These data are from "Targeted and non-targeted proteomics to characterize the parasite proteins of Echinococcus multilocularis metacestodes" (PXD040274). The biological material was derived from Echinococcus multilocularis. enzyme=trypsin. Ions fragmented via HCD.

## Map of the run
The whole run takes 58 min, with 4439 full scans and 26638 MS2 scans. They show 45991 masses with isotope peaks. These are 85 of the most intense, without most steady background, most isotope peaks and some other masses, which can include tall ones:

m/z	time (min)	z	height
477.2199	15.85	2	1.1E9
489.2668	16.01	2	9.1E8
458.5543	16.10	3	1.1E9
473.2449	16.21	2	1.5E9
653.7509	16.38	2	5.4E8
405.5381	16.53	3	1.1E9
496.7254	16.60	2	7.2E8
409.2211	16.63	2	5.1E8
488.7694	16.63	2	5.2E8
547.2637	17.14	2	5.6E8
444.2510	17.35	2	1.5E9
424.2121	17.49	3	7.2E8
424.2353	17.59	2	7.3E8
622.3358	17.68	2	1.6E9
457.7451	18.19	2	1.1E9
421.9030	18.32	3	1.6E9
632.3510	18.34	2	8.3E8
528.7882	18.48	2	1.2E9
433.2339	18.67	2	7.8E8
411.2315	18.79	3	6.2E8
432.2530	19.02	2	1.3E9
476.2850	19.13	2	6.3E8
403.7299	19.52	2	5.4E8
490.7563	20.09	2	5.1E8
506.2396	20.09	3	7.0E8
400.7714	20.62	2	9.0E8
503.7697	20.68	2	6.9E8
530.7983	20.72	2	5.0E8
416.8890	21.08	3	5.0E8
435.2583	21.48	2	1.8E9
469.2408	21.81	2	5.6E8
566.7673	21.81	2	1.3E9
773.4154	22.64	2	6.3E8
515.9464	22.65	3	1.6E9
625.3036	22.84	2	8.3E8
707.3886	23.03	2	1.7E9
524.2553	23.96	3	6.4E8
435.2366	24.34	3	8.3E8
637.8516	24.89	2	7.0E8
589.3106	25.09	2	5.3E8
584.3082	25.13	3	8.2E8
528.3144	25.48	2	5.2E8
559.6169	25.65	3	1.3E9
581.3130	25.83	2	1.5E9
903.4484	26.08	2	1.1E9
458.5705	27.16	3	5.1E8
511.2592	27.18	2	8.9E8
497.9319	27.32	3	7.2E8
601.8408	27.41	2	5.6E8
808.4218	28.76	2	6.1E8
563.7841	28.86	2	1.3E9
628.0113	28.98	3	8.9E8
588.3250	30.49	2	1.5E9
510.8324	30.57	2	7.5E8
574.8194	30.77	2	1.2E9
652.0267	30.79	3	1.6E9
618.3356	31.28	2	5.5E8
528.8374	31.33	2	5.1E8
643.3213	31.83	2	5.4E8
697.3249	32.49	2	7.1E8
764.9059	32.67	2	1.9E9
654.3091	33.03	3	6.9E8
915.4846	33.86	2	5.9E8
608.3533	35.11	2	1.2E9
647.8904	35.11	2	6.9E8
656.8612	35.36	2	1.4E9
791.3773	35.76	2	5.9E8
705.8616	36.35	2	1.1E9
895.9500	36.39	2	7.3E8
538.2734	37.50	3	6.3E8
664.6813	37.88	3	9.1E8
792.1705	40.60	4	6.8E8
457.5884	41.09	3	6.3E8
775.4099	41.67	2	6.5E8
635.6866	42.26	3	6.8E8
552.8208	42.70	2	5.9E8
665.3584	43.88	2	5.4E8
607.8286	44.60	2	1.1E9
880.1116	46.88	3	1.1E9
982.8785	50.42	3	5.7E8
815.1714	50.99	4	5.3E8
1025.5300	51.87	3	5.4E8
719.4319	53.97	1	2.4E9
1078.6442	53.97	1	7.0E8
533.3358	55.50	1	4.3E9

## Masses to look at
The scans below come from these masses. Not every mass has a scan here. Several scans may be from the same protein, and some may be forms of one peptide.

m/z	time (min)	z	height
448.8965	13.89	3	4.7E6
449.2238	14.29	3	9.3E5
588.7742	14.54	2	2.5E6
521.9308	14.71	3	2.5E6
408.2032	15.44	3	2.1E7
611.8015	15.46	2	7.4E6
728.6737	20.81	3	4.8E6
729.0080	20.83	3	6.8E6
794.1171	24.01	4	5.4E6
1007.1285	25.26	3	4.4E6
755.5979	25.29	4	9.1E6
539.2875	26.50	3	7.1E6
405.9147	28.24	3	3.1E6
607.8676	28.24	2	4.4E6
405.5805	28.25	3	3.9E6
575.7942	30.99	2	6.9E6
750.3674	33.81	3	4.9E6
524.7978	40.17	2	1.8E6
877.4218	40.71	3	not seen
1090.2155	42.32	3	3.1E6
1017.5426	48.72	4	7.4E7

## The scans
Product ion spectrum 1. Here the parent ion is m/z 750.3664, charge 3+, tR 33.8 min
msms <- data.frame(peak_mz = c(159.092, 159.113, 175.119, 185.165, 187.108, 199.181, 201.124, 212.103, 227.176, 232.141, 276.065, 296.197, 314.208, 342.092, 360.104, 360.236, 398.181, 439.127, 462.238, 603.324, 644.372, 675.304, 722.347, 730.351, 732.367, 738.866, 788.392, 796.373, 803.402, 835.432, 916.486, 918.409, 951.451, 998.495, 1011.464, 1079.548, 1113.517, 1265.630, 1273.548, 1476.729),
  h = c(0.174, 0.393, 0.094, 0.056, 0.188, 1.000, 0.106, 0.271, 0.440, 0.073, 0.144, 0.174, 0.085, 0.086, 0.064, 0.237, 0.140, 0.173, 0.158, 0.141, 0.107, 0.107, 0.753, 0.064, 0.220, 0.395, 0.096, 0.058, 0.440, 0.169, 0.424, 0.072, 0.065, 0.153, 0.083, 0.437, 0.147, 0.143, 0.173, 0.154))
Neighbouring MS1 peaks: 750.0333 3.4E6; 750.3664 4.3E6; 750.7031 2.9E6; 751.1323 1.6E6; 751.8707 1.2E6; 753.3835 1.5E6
Annotated peaks:
  360.236 y3 +GRK
  603.324 y5 +QD
  732.367 y6 +E
  803.402 y7 +A
  916.486 y8 +L
  1079.548 y9 +Y
  1265.630 y10 +W
  1476.729 y12 +PN
  738.866 y12²⁺
  796.373 y13²⁺ +D
  918.409 y15²⁺ +ED
  1011.464 y17²⁺ +SV
  227.176 b2 +IL
  314.208 b3 +S
  730.351 y12-NH3²⁺
  296.197 b3-H2O
  199.181 a2
  159.113 internal SV-CO
  187.108 internal SV
  201.124 internal LS
  212.103 internal PN
  342.092 internal EDD-H2O
  360.104 internal EDD
  398.181 internal PNW
  159.092 imm(W)
Putative peptide: ILSVEDDPNWYLAEQDGRK picked at isotope +1, 0.99
From: Growth factor receptor bound protein 2 (A0A068Y1U5)

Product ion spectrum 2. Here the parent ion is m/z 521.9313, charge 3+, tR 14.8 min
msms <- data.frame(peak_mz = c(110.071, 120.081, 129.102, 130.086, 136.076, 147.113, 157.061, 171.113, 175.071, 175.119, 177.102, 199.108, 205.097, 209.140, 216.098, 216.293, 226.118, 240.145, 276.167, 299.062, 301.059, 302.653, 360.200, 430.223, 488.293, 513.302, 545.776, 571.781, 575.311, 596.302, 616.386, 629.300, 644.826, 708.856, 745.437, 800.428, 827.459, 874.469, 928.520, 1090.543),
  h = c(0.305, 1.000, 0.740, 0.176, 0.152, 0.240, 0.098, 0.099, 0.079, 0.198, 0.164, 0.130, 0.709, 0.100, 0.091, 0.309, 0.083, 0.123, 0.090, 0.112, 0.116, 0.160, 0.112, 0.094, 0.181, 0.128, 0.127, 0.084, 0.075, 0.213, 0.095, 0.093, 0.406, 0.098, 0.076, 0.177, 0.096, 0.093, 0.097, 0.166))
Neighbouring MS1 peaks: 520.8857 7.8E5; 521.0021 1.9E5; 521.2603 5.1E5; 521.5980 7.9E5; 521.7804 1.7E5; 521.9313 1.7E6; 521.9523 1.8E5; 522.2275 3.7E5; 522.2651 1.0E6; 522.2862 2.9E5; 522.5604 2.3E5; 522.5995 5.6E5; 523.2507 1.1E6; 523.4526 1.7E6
Annotated peaks:
  175.119 y1 +R
  360.200 y3 +NA
  488.293 y4 +K
  616.386 y5 +K
  745.437 y6 +E
  874.469 y7 +E
  1090.543 y9 +SE
  545.776 y9²⁺
  596.302 y10²⁺ +T
  644.826 y11²⁺ +P
  430.223 y11³⁺
  708.856 y13²⁺ +GA
  205.097 b2 +FG
  177.102 a2
  171.113 internal PT-CO
  199.108 internal PT
  226.118 internal GAP
  120.081 imm(F)
Putative peptide: FGAPTSEEEKKNAR, 0.99
From: SAP (EmuJ_000294500, A0A068XT16)

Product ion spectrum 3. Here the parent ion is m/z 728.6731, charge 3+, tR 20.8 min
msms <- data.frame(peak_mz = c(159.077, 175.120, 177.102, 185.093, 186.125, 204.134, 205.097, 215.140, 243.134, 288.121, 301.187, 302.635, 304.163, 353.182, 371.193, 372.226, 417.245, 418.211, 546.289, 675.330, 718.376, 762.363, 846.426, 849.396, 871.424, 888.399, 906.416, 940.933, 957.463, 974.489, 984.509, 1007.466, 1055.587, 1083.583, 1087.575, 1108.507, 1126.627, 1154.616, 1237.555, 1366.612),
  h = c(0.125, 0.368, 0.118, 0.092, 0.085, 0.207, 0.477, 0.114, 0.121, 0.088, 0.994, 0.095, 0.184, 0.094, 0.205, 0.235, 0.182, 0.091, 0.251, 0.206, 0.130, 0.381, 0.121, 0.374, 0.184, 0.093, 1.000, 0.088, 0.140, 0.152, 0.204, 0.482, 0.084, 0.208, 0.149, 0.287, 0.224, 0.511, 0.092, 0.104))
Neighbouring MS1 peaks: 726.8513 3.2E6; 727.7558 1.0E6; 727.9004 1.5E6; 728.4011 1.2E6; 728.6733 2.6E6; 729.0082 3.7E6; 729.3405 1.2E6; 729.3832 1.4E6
Annotated peaks:
  175.120 y1 +R
  417.245 y3 +LE
  546.289 y4 +E
  675.330 y5 +E
  762.363 y6 +S
  849.396 y7 +S
  906.416 y8 +G
  1007.466 y9 +T
  1108.507 y10 +T
  1237.555 y11 +E
  205.097 b2 +FG
  304.163 b3 +V
  418.211 b4 +N
  940.933 b18²⁺
  888.399 y8-H2O
  177.102 a2
  159.077 internal TG
Putative peptide: FGVNGSKQEETTGSSEELER, 0.99
From: SAP (EmuJ_000294500, A0A068XT16)
Apparently also in the isolation window: ELRENASAIVAPGK (2+), giving y2 204.134, b2 243.134, y3 301.187, y4 372.226, b8 871.424, b9 984.509, b10 1083.583, b11 1154.616

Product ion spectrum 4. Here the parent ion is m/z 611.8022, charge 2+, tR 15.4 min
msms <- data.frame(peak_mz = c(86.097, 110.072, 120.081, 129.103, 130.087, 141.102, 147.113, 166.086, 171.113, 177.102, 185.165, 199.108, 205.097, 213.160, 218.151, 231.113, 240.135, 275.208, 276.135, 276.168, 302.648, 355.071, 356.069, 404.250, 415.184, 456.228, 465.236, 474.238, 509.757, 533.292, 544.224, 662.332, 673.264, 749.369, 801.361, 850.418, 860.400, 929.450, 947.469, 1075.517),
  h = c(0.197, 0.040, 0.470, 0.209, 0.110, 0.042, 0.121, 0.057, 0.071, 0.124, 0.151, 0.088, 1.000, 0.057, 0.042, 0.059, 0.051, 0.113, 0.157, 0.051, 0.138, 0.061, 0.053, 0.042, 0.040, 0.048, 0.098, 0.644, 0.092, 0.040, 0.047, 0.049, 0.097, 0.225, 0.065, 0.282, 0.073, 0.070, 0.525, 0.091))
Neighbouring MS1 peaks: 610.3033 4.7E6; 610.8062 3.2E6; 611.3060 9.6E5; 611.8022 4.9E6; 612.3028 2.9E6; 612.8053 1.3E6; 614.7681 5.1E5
Relative to scan 2, this peptide measures about 341.18 Da lighter. Recurring here: scan 2's b2. Shifted by that mass: scan 2's y4 to 147.113 (y1 here), y5 to 275.208 (y2 here), y6 to 404.250 (y3 here), y7 to 533.292 (y4 here), y9 to 749.369 (y6 here).
Annotated peaks:
  147.113 y1 +K
  275.208 y2 +K
  404.250 y3 +E
  533.292 y4 +E
  662.332 y5 +E
  749.369 y6 +S
  850.418 y7 +T
  947.469 y8 +P
  509.757 y9²⁺ +A
  1075.517 y10 +G
  205.097 b2 +FG
  276.135 b3 +A
  474.238 b5 +PT
  129.103 y1-H2O
  130.087 y1-NH3
  929.450 y8-H2O
  465.236 y8-H2O²⁺
  456.228 b5-H2O
  177.102 a2
  171.113 internal PT-CO
  199.108 internal PT
  415.184 internal PTSE
  544.224 internal PTSEE
  673.264 internal PTSEEE
  120.081 imm(F)
Putative peptide: FGAPTSEEEKK, 0.99
From: SAP (EmuJ_000294500, A0A068XT16)

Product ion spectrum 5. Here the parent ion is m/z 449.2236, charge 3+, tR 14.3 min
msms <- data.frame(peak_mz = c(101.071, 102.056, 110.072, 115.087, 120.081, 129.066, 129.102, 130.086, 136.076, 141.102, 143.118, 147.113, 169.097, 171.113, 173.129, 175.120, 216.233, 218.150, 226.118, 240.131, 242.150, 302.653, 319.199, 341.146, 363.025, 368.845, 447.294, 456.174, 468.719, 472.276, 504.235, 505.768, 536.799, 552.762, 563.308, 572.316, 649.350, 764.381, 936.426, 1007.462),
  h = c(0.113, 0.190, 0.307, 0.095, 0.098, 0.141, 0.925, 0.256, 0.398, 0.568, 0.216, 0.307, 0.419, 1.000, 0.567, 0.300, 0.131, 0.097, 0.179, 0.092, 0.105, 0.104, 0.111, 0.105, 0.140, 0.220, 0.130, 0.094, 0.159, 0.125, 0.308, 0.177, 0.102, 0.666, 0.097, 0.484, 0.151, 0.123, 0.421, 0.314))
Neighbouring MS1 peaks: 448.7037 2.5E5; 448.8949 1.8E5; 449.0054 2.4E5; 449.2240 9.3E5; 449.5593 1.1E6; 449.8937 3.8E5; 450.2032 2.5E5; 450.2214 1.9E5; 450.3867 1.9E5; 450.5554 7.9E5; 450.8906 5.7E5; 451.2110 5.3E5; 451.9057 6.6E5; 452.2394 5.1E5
Annotated peaks:
  147.113 y1 +K
  218.150 y2 +A
  319.199 y3 +T
  447.294 y4 +K
  649.350 y6 +SD
  764.381 y7 +D
  936.426 y9 +GN(deam)
  468.719 y9²⁺
  1007.462 y10 +A
  504.235 y10²⁺
  552.762 y11²⁺ +P
  368.845 y11³⁺
  171.113 b2 +LG
  242.150 b3 +A
  129.102 y1-H2O
  130.086 y1-NH3
  143.118 a2
  101.071 internal GA-CO
  129.066 internal GA
  141.102 internal AP-CO
  169.097 internal AP
  226.118 internal GAP
  341.146 internal PAGN(deam)
  456.174 internal PAGN(deam)D
Putative peptide: LGAPAGN(deam)DSDKTAK, 0.98
From: SAP (EmuJ_000294500, A0A068XT16)

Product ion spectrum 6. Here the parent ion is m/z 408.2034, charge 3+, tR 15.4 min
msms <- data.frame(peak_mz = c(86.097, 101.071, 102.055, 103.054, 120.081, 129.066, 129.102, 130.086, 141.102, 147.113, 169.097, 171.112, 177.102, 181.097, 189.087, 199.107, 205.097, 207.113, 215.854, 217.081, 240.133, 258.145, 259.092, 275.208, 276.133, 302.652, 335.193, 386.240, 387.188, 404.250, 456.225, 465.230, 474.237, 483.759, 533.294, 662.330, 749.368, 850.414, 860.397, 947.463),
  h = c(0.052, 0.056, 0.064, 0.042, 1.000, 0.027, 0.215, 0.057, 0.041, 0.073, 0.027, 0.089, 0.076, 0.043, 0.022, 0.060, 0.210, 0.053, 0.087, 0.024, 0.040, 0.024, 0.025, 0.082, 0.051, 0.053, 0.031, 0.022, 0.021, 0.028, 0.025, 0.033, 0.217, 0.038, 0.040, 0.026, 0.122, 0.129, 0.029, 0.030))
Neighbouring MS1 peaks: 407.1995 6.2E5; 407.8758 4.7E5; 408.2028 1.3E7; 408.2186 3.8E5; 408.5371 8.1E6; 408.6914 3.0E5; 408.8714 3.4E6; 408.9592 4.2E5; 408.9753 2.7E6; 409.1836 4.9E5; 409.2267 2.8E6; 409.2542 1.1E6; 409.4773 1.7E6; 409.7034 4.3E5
Same neutral mass as scan 4, in a different charge state and at about the same time. Shared peaks include scan 4's y1, y2, y3, y4, y5, y6, y7 and y8.
Annotated peaks:
  147.113 y1 +K
  275.208 y2 +K
  404.250 y3 +E
  533.294 y4 +E
  662.330 y5 +E
  749.368 y6 +S
  850.414 y7 +T
  947.463 y8 +P
  205.097 b2 +FG
  276.133 b3 +A
  474.237 b5 +PT
  129.102 y1-H2O
  130.086 y1-NH3
  386.240 y3-H2O
  258.145 y4-H2O²⁺
  465.230 y8-H2O²⁺
  456.225 b5-H2O
  177.102 a2
  101.071 internal GA-CO
  129.066 internal GA
  141.102 internal AP-CO
  169.097 internal AP
  171.112 internal PT-CO
  181.097 internal PT-H2O
  189.087 internal TS
  199.107 internal PT
  217.081 internal SE
  259.092 internal EE
  387.188 internal EEK
  102.055 imm(E)
  120.081 imm(F)
Putative peptide: FGAPTSEEEKK, 0.99
From: SAP (EmuJ_000294500, A0A068XT16)

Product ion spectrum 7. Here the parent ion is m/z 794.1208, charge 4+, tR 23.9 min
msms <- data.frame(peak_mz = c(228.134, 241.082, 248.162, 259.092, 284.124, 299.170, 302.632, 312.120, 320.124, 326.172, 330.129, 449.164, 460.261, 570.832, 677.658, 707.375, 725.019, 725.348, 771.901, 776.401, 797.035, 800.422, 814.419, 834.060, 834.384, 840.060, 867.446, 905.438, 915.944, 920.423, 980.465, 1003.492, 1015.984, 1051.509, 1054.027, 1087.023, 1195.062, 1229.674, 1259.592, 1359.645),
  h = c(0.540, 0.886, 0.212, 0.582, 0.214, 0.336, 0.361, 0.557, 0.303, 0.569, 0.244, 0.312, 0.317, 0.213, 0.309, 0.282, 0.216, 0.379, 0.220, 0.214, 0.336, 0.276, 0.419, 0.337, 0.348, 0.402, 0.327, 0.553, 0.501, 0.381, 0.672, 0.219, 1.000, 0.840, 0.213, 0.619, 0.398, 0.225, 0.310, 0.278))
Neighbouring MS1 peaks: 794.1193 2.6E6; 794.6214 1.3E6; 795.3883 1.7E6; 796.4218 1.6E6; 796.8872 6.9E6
Annotated peaks:
  867.446 y15²⁺
  1003.492 y18²⁺ +GNT
  1054.027 y19²⁺ +T
  320.124 b3 +FGD
Putative peptide: FGDSSDGSVNTTGNTPSHRPLGNAADWEKR, 0.60
From: SAP (EmuJ_000294500, A0A068XT16), if the peptide is right

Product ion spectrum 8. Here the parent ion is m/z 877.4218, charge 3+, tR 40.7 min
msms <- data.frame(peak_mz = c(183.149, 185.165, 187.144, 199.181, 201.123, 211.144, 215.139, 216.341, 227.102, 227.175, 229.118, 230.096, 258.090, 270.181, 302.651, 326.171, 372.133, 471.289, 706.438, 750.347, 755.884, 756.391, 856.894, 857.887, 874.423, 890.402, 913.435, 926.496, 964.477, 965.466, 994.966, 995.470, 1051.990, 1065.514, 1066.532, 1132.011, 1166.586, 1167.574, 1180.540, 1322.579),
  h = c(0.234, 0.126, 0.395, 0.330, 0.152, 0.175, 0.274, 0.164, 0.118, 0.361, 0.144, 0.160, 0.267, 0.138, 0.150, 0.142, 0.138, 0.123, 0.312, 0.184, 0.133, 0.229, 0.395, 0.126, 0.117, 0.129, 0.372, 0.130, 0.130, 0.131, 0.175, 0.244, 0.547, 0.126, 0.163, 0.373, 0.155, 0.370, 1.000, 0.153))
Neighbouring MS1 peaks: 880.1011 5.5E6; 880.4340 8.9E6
Annotated peaks:
  1322.579 y10
  856.894 y13²⁺ +SFR
  913.435 y14²⁺ +I
  994.966 y15²⁺ +Y
  1051.990 y16²⁺ +N
  1132.011 y17²⁺ +C(cam)
  1180.540 y18²⁺ +P
  270.181 b3 +GLV
  372.133 internal PC(cam)N
  995.470 y15²⁺ M+1
Putative peptide: GLVPC(cam)NYISFRPNPWYMQAC(cam)R picked at isotope +1, 0.90
From: Growth factor receptor bound protein 2 (A0A068Y1U5)

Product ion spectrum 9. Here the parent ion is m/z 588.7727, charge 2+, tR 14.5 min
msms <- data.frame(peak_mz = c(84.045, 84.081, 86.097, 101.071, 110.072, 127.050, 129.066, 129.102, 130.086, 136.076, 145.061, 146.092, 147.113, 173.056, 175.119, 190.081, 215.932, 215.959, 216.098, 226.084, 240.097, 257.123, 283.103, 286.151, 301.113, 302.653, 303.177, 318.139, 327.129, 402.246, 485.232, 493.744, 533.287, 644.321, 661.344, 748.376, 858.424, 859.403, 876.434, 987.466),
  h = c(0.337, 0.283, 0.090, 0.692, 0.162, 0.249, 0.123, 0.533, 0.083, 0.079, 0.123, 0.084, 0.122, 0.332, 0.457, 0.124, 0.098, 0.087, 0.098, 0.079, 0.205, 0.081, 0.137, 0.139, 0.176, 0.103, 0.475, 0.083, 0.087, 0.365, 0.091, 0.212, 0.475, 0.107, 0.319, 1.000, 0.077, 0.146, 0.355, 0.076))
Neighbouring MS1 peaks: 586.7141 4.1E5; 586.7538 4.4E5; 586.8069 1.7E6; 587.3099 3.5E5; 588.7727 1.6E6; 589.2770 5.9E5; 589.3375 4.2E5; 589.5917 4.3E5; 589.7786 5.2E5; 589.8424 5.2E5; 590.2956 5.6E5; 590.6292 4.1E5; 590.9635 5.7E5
Annotated peaks:
  175.119 y1 +R
  303.177 y2 +Q
  402.246 y3 +V
  533.287 y4 +M
  661.344 y5 +Q
  748.376 y6 +S
  876.434 y7 +Q
  173.056 b2 +GD
  301.113 b3 +Q
  286.151 y2-NH3
  644.321 y5-NH3
  858.424 y7-H2O
  859.403 y7-NH3
  987.466 y8-NH3
  493.744 y8-H2O²⁺
  283.103 b3-H2O
  145.061 a2
  216.098 internal QS
  257.123 internal QQ
  84.045 imm(Q-NH3)
  101.071 imm(Q)
Putative peptide: GDQQSQMVQR, 0.99
From: Growth factor receptor bound protein 2 (A0A068Y1U5)

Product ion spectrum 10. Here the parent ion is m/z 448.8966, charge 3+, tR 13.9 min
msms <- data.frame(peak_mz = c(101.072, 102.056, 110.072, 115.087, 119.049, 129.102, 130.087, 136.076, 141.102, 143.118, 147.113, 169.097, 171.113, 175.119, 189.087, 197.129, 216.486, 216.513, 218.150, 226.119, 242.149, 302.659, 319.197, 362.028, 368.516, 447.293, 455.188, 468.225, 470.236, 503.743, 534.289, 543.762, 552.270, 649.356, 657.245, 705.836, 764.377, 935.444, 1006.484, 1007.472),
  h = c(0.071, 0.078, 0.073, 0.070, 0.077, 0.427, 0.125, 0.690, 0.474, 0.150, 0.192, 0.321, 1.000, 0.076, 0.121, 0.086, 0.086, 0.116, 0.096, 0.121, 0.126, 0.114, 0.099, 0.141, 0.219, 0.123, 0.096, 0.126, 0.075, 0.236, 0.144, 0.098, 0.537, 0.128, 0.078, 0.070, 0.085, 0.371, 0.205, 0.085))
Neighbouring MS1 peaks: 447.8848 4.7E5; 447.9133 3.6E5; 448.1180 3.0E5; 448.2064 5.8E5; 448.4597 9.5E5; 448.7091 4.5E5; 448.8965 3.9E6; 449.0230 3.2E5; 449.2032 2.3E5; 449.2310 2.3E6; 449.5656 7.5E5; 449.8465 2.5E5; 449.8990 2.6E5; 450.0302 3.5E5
Against scan 5, the neutral mass is about 0.98 Da lighter. The peaks in common include that scan's b2, b3, y1, y2, y3, y4, y6 and y7. Moved by the same mass, divided by the ion's charge: scan 5's y9 to 935.444, y9²⁺ to 468.225, y10 to 1006.484, y10²⁺ to 503.743, y11²⁺ to 552.270.
Annotated peaks:
  147.113 y1 +K
  218.150 y2 +A
  319.197 y3 +T
  447.293 y4 +K
  649.356 y6 +SD
  764.377 y7 +D
  935.444 y9 +GN
  468.225 y9²⁺
  1006.484 y10 +A
  503.743 y10²⁺
  552.270 y11²⁺ +P
  368.516 y11³⁺
  171.113 b2 +LG
  242.149 b3 +A
  129.102 y1-H2O
  130.087 y1-NH3
  543.762 y11-NH3²⁺
  143.118 a2
  141.102 internal AP-CO
  169.097 internal AP
  226.119 internal GAP
  455.188 internal PAGND
Putative peptide: LGAPAGNDSDKTAK, 0.99
From: SAP (EmuJ_000294500, A0A068XT16)

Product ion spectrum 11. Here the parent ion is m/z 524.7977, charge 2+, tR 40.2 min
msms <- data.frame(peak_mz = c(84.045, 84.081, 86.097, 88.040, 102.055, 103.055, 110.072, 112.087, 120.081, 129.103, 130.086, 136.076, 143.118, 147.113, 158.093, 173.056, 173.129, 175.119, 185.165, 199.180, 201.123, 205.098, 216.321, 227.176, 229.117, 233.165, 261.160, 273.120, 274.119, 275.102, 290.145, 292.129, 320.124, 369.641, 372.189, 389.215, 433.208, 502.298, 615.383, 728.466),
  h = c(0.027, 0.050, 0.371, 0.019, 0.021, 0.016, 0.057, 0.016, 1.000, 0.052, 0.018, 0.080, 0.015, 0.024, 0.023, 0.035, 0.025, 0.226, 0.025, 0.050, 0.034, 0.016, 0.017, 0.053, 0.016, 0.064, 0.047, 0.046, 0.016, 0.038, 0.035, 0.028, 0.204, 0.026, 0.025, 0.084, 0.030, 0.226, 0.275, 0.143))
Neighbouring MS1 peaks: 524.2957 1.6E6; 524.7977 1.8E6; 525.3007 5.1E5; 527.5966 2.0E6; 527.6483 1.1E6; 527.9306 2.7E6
Annotated peaks:
  175.119 y1 +R
  290.145 y2 +D
  389.215 y3 +V
  502.298 y4 +L
  615.383 y5 +L
  728.466 y6 +L
  173.056 b2 +DG
  320.124 b3 +F
  433.208 b4 +L
  158.093 y1-NH3
  273.120 y2-NH3
  372.189 y3-NH3
  88.040 a1
  292.129 a3
  199.180 internal LL-CO
  205.098 internal GF
  227.176 internal LL
  233.165 internal FL-CO
  261.160 internal FL
  86.097 imm(L/I)
  112.087 imm(R-NH3)
  120.081 imm(F)
Putative peptide: DGFLLLVDR picked at isotope +1, 0.99
From: Growth factor receptor bound protein 2 (A0A068Y1U5)

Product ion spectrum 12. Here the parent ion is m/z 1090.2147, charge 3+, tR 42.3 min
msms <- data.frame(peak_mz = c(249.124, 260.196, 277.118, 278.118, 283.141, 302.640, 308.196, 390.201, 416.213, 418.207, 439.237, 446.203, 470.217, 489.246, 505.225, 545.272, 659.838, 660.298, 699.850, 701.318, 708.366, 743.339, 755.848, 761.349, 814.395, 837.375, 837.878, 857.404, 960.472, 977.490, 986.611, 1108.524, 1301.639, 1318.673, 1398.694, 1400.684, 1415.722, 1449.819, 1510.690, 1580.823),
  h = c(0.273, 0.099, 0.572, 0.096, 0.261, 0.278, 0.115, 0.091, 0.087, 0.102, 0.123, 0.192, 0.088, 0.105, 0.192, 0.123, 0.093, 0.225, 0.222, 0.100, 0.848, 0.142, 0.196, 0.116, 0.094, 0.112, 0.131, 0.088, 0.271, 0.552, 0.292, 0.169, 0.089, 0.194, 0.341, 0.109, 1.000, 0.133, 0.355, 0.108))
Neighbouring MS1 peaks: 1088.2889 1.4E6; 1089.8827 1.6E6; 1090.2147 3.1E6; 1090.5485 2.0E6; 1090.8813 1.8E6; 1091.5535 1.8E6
Annotated peaks:
  977.490 y9
  489.246 y9²⁺
  1108.524 y10 +M
  1318.673 y12 +PI
  659.838 y12²⁺
  1415.722 y13 +P
  708.366 y13²⁺
  416.213 b4
  1301.639 y12-NH3
  1398.694 y13-NH3
  699.850 y13-NH3²⁺
  701.318 b8-NH3
  814.395 b9-NH3
  960.472 b10-H2O
  283.141 internal PAN
  308.196 internal LPP
  439.237 internal PPIM
  446.203 internal PANY
  545.272 internal PANYV
  660.298 internal PANYVD
Putative peptide: ISNTGSTGLFPANYVDTLPPIMPNAAHRPTN picked at isotope +2, 0.55
From: Growth factor receptor bound protein 2 (A0A068Y1U5), if the peptide is right

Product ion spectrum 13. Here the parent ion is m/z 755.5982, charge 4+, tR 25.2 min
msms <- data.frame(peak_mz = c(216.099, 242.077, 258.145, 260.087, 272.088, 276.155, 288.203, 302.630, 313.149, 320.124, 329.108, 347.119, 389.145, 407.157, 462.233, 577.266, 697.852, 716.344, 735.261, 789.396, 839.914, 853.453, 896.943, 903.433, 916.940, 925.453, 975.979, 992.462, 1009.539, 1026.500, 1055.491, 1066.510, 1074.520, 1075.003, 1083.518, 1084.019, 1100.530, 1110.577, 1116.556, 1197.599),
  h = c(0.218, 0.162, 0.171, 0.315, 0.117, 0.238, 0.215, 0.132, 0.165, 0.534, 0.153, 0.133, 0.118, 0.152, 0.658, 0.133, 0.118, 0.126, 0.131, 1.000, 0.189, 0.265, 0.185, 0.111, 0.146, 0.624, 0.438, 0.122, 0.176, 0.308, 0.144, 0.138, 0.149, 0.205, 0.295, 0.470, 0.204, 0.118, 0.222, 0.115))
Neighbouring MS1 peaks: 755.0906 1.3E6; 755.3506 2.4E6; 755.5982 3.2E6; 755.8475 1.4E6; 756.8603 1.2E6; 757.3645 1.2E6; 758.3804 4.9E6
Annotated peaks:
  276.155 y2 +EK
  462.233 y3 +W
  577.266 y4 +D
  1100.530 y10
  789.396 y14²⁺
  839.914 y15²⁺ +T
  896.943 y16²⁺ +N
  925.453 y17²⁺ +G
  975.979 y18²⁺ +T
  1026.500 y19²⁺ +T
  1083.518 y20²⁺ +N
  320.124 b3 +FGD
  407.157 b4 +S
  258.145 y2-H2O
  916.940 y17-NH3²⁺
  1074.520 y20-H2O²⁺
  1075.003 y20-NH3²⁺
  389.145 b4-H2O
  735.261 b8-H2O
  1055.491 b21-H2O²⁺
  216.099 internal NT
  242.077 internal GDS-H2O
  260.087 internal GDS
  313.149 internal NTP
  347.119 internal GDSS
  1084.019 y20²⁺ M+1
Putative peptide: FGDSSDGSVNTTGNTPSHRPLGNAADWEK picked at isotope +2, 0.90
From: SAP (EmuJ_000294500, A0A068XT16)

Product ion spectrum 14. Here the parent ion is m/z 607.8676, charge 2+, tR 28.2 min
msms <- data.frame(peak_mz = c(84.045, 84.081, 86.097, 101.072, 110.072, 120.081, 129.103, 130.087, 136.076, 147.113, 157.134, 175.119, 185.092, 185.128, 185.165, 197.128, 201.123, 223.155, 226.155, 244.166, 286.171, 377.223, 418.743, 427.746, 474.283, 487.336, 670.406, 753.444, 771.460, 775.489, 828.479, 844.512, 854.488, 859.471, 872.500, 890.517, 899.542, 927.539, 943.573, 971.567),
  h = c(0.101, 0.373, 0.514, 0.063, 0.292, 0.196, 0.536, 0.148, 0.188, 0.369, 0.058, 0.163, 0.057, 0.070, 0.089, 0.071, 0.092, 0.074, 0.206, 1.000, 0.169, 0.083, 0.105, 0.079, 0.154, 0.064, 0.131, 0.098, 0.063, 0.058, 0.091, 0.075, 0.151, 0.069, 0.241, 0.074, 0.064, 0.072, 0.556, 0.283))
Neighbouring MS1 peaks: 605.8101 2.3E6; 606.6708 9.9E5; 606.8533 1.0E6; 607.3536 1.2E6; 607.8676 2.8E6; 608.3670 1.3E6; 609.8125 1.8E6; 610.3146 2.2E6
Annotated peaks:
  147.113 y1 +K
  244.166 y2 +P
  474.283 b4
  286.171 b5²⁺ +P
  670.406 b6 +V
  872.500 b8 +TT
  971.567 b9 +V
  129.103 y1-H2O
  130.087 y1-NH3
  226.155 y2-H2O
  753.444 b7-H2O
  377.223 b7-H2O²⁺
  854.488 b8-H2O
  427.746 b8-H2O²⁺
  943.573 a9
  197.128 internal PV
  201.123 internal VT
  84.081 imm(K-NH3)
  86.097 imm(L/I)
  120.081 imm(F)
Putative peptide: RFGLPVTTVPK, 0.99
From: SAP (EmuJ_000294500, A0A068XT16)

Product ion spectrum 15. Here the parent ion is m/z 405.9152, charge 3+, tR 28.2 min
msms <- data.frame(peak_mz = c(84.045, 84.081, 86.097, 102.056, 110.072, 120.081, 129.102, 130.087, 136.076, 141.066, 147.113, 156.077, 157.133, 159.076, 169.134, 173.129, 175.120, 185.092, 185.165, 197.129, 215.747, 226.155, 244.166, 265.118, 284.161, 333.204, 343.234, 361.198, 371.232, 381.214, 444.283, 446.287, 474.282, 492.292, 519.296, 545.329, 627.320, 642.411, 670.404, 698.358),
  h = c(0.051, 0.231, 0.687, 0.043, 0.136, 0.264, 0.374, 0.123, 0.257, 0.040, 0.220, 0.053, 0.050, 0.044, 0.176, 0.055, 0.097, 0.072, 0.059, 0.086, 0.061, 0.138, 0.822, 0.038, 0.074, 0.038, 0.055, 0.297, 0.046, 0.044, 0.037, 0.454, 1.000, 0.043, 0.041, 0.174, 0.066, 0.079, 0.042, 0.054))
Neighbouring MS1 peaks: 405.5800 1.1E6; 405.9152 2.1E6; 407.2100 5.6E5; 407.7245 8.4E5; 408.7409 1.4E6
Annotated peaks:
  147.113 y1 +K
  244.166 y2 +P
  343.234 y3 +V
  444.283 y4 +T
  545.329 y5 +T
  371.232 y7²⁺ +PV
  361.198 b3 +RFG
  474.282 b4 +L
  670.404 b6 +PV
  129.102 y1-H2O
  130.087 y1-NH3
  226.155 y2-H2O
  333.204 a3
  446.287 a4
  642.411 a6
  169.134 internal PV-CO
  197.129 internal PV
  84.081 imm(K-NH3)
  86.097 imm(L/I)
  120.081 imm(F)
Putative peptide: RFGLPVTTVPK picked at isotope +1, 0.99
From: SAP (EmuJ_000294500, A0A068XT16)

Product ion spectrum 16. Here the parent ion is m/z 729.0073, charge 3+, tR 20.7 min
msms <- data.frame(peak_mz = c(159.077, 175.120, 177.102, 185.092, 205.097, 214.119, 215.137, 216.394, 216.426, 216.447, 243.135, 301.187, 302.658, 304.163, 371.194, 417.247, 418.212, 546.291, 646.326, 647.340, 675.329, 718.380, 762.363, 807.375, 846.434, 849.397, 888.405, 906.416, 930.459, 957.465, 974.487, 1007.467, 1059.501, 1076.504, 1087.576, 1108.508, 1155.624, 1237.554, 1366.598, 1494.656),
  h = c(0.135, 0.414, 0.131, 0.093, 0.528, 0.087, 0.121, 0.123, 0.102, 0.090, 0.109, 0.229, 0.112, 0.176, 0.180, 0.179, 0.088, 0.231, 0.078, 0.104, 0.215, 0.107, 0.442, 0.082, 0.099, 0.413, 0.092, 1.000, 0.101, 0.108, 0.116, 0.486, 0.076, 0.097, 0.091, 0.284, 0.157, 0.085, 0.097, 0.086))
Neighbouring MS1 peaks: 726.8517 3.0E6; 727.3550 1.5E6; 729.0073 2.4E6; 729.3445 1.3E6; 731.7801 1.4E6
Annotated peaks:
  175.120 y1 +R
  417.247 y3 +LE
  546.291 y4 +E
  675.329 y5 +E
  762.363 y6 +S
  849.397 y7 +S
  906.416 y8 +G
  1007.467 y9 +T
  1108.508 y10 +T
  1237.554 y11 +E
  1366.598 y12 +E
  1494.656 y13 +Q
  205.097 b2 +FG
  304.163 b3 +V
  418.212 b4 +N
  1076.504 b10
  888.405 y8-H2O
  177.102 a2
  159.077 internal TG
  214.119 internal VN
  215.137 internal EL-CO
  243.135 internal EL
Putative peptide: FGVNGSKQEETTGSSEELER picked at isotope +1, 0.99
From: SAP (EmuJ_000294500, A0A068XT16)

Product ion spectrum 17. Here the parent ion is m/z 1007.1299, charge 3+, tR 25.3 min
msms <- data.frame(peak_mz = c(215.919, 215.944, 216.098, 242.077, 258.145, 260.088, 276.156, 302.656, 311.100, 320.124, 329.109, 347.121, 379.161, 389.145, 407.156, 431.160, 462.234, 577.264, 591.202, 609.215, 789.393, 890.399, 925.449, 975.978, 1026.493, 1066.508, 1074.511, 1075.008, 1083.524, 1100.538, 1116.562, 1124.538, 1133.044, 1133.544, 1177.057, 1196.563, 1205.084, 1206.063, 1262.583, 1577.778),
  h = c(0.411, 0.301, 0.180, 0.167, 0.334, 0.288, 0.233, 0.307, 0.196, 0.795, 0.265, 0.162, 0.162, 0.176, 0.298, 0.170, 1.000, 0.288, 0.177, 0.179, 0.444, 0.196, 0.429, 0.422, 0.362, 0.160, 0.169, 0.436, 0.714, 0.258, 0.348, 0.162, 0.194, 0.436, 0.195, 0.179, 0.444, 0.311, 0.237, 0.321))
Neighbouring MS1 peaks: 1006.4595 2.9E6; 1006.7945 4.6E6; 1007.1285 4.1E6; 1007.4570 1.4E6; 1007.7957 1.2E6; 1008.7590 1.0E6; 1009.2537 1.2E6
Annotated peaks:
  276.156 y2 +EK
  462.234 y3 +W
  577.264 y4 +D
  890.399 y8
  1100.538 y10 +PL
  1577.778 y14
  789.393 y14²⁺
  925.449 y17²⁺ +GNT
  975.978 y18²⁺ +T
  1026.493 y19²⁺ +T
  1083.524 y20²⁺ +N
  1133.044 y21²⁺ +V
  1205.084 y23²⁺ +GS
  1262.583 y24²⁺ +D
  320.124 b3 +FGD
  407.156 b4 +S
  609.215 b6 +SD
  258.145 y2-H2O
  1074.511 y20-H2O²⁺
  1075.008 y20-NH3²⁺
  1124.538 y21-NH3²⁺
  1196.563 y23-NH3²⁺
  389.145 b4-H2O
  591.202 b6-H2O
  379.161 a4
  216.098 internal NT
  242.077 internal GDS-H2O
  260.088 internal GDS
  347.121 internal GDSS
  1133.544 y21²⁺ M+1
Putative peptide: FGDSSDGSVNTTGNTPSHRPLGNAADWEK picked at isotope +2, 0.99
From: SAP (EmuJ_000294500, A0A068XT16)

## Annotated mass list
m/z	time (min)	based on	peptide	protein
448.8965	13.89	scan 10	LGAPAGNDSDKTAK	SAP (A0A068XT16)
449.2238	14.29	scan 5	LGAPAGN(deam)DSDKTAK	SAP (A0A068XT16)
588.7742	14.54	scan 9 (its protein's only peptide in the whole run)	GDQQSQMVQR	Growth factor receptor bound protein 2 (A0A068Y1U5) (rests on one peptide)
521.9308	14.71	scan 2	FGAPTSEEEKKNAR	SAP (A0A068XT16)
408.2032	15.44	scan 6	FGAPTSEEEKK	SAP (A0A068XT16)
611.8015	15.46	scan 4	FGAPTSEEEKK	SAP (A0A068XT16)
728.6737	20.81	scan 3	FGVNGSKQEETTGSSEELER	SAP (A0A068XT16)
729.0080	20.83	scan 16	FGVNGSKQEETTGSSEELER picked at isotope +1	SAP (A0A068XT16)
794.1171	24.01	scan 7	FGDSSDGSVNTTGNTPSHRPLGNAADWEKR (uncertain)	SAP (A0A068XT16), if the peptide is right
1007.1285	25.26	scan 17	FGDSSDGSVNTTGNTPSHRPLGNAADWEK picked at isotope +2	SAP (A0A068XT16)
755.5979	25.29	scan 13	FGDSSDGSVNTTGNTPSHRPLGNAADWEK picked at isotope +2	SAP (A0A068XT16)
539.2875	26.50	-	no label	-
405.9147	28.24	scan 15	RFGLPVTTVPK picked at isotope +1	SAP (A0A068XT16)
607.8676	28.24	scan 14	RFGLPVTTVPK	SAP (A0A068XT16)
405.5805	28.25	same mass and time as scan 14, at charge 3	RFGLPVTTVPK	SAP (A0A068XT16)
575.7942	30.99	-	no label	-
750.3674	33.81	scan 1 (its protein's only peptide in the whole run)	ILSVEDDPNWYLAEQDGRK picked at isotope +1	Growth factor receptor bound protein 2 (A0A068Y1U5) (rests on one peptide)
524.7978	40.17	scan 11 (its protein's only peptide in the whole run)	DGFLLLVDR picked at isotope +1	Growth factor receptor bound protein 2 (A0A068Y1U5) (rests on one peptide)
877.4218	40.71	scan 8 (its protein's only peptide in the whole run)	GLVPC(cam)NYISFRPNPWYMQAC(cam)R picked at isotope +1	Growth factor receptor bound protein 2 (A0A068Y1U5) (rests on one peptide)
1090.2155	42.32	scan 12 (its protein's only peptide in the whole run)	ISNTGSTGLFPANYVDTLPPIMPNAAHRPTN picked at isotope +2 (uncertain)	Growth factor receptor bound protein 2 (A0A068Y1U5), if the peptide is right (rests on one peptide)
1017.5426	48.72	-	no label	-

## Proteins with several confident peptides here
- Scans 1, 8, 9 and 11: 4 peptides of Growth factor receptor bound protein 2 (A0A068Y1U5). These scans cover residues 27-66, 151-159 and 170-179 of its 247 residues. Scan 12 may belong here too.
- Scans 2, 3, 4, 5, 6, 10, 13, 14, 15, 16 and 17: 6 peptides of SAP (EmuJ_000294500, A0A068XT16). These scans cover residues 88-101, 124-152, 159-169, 182-201 and 209-222 of its 242 residues. Scan 7 may belong here too.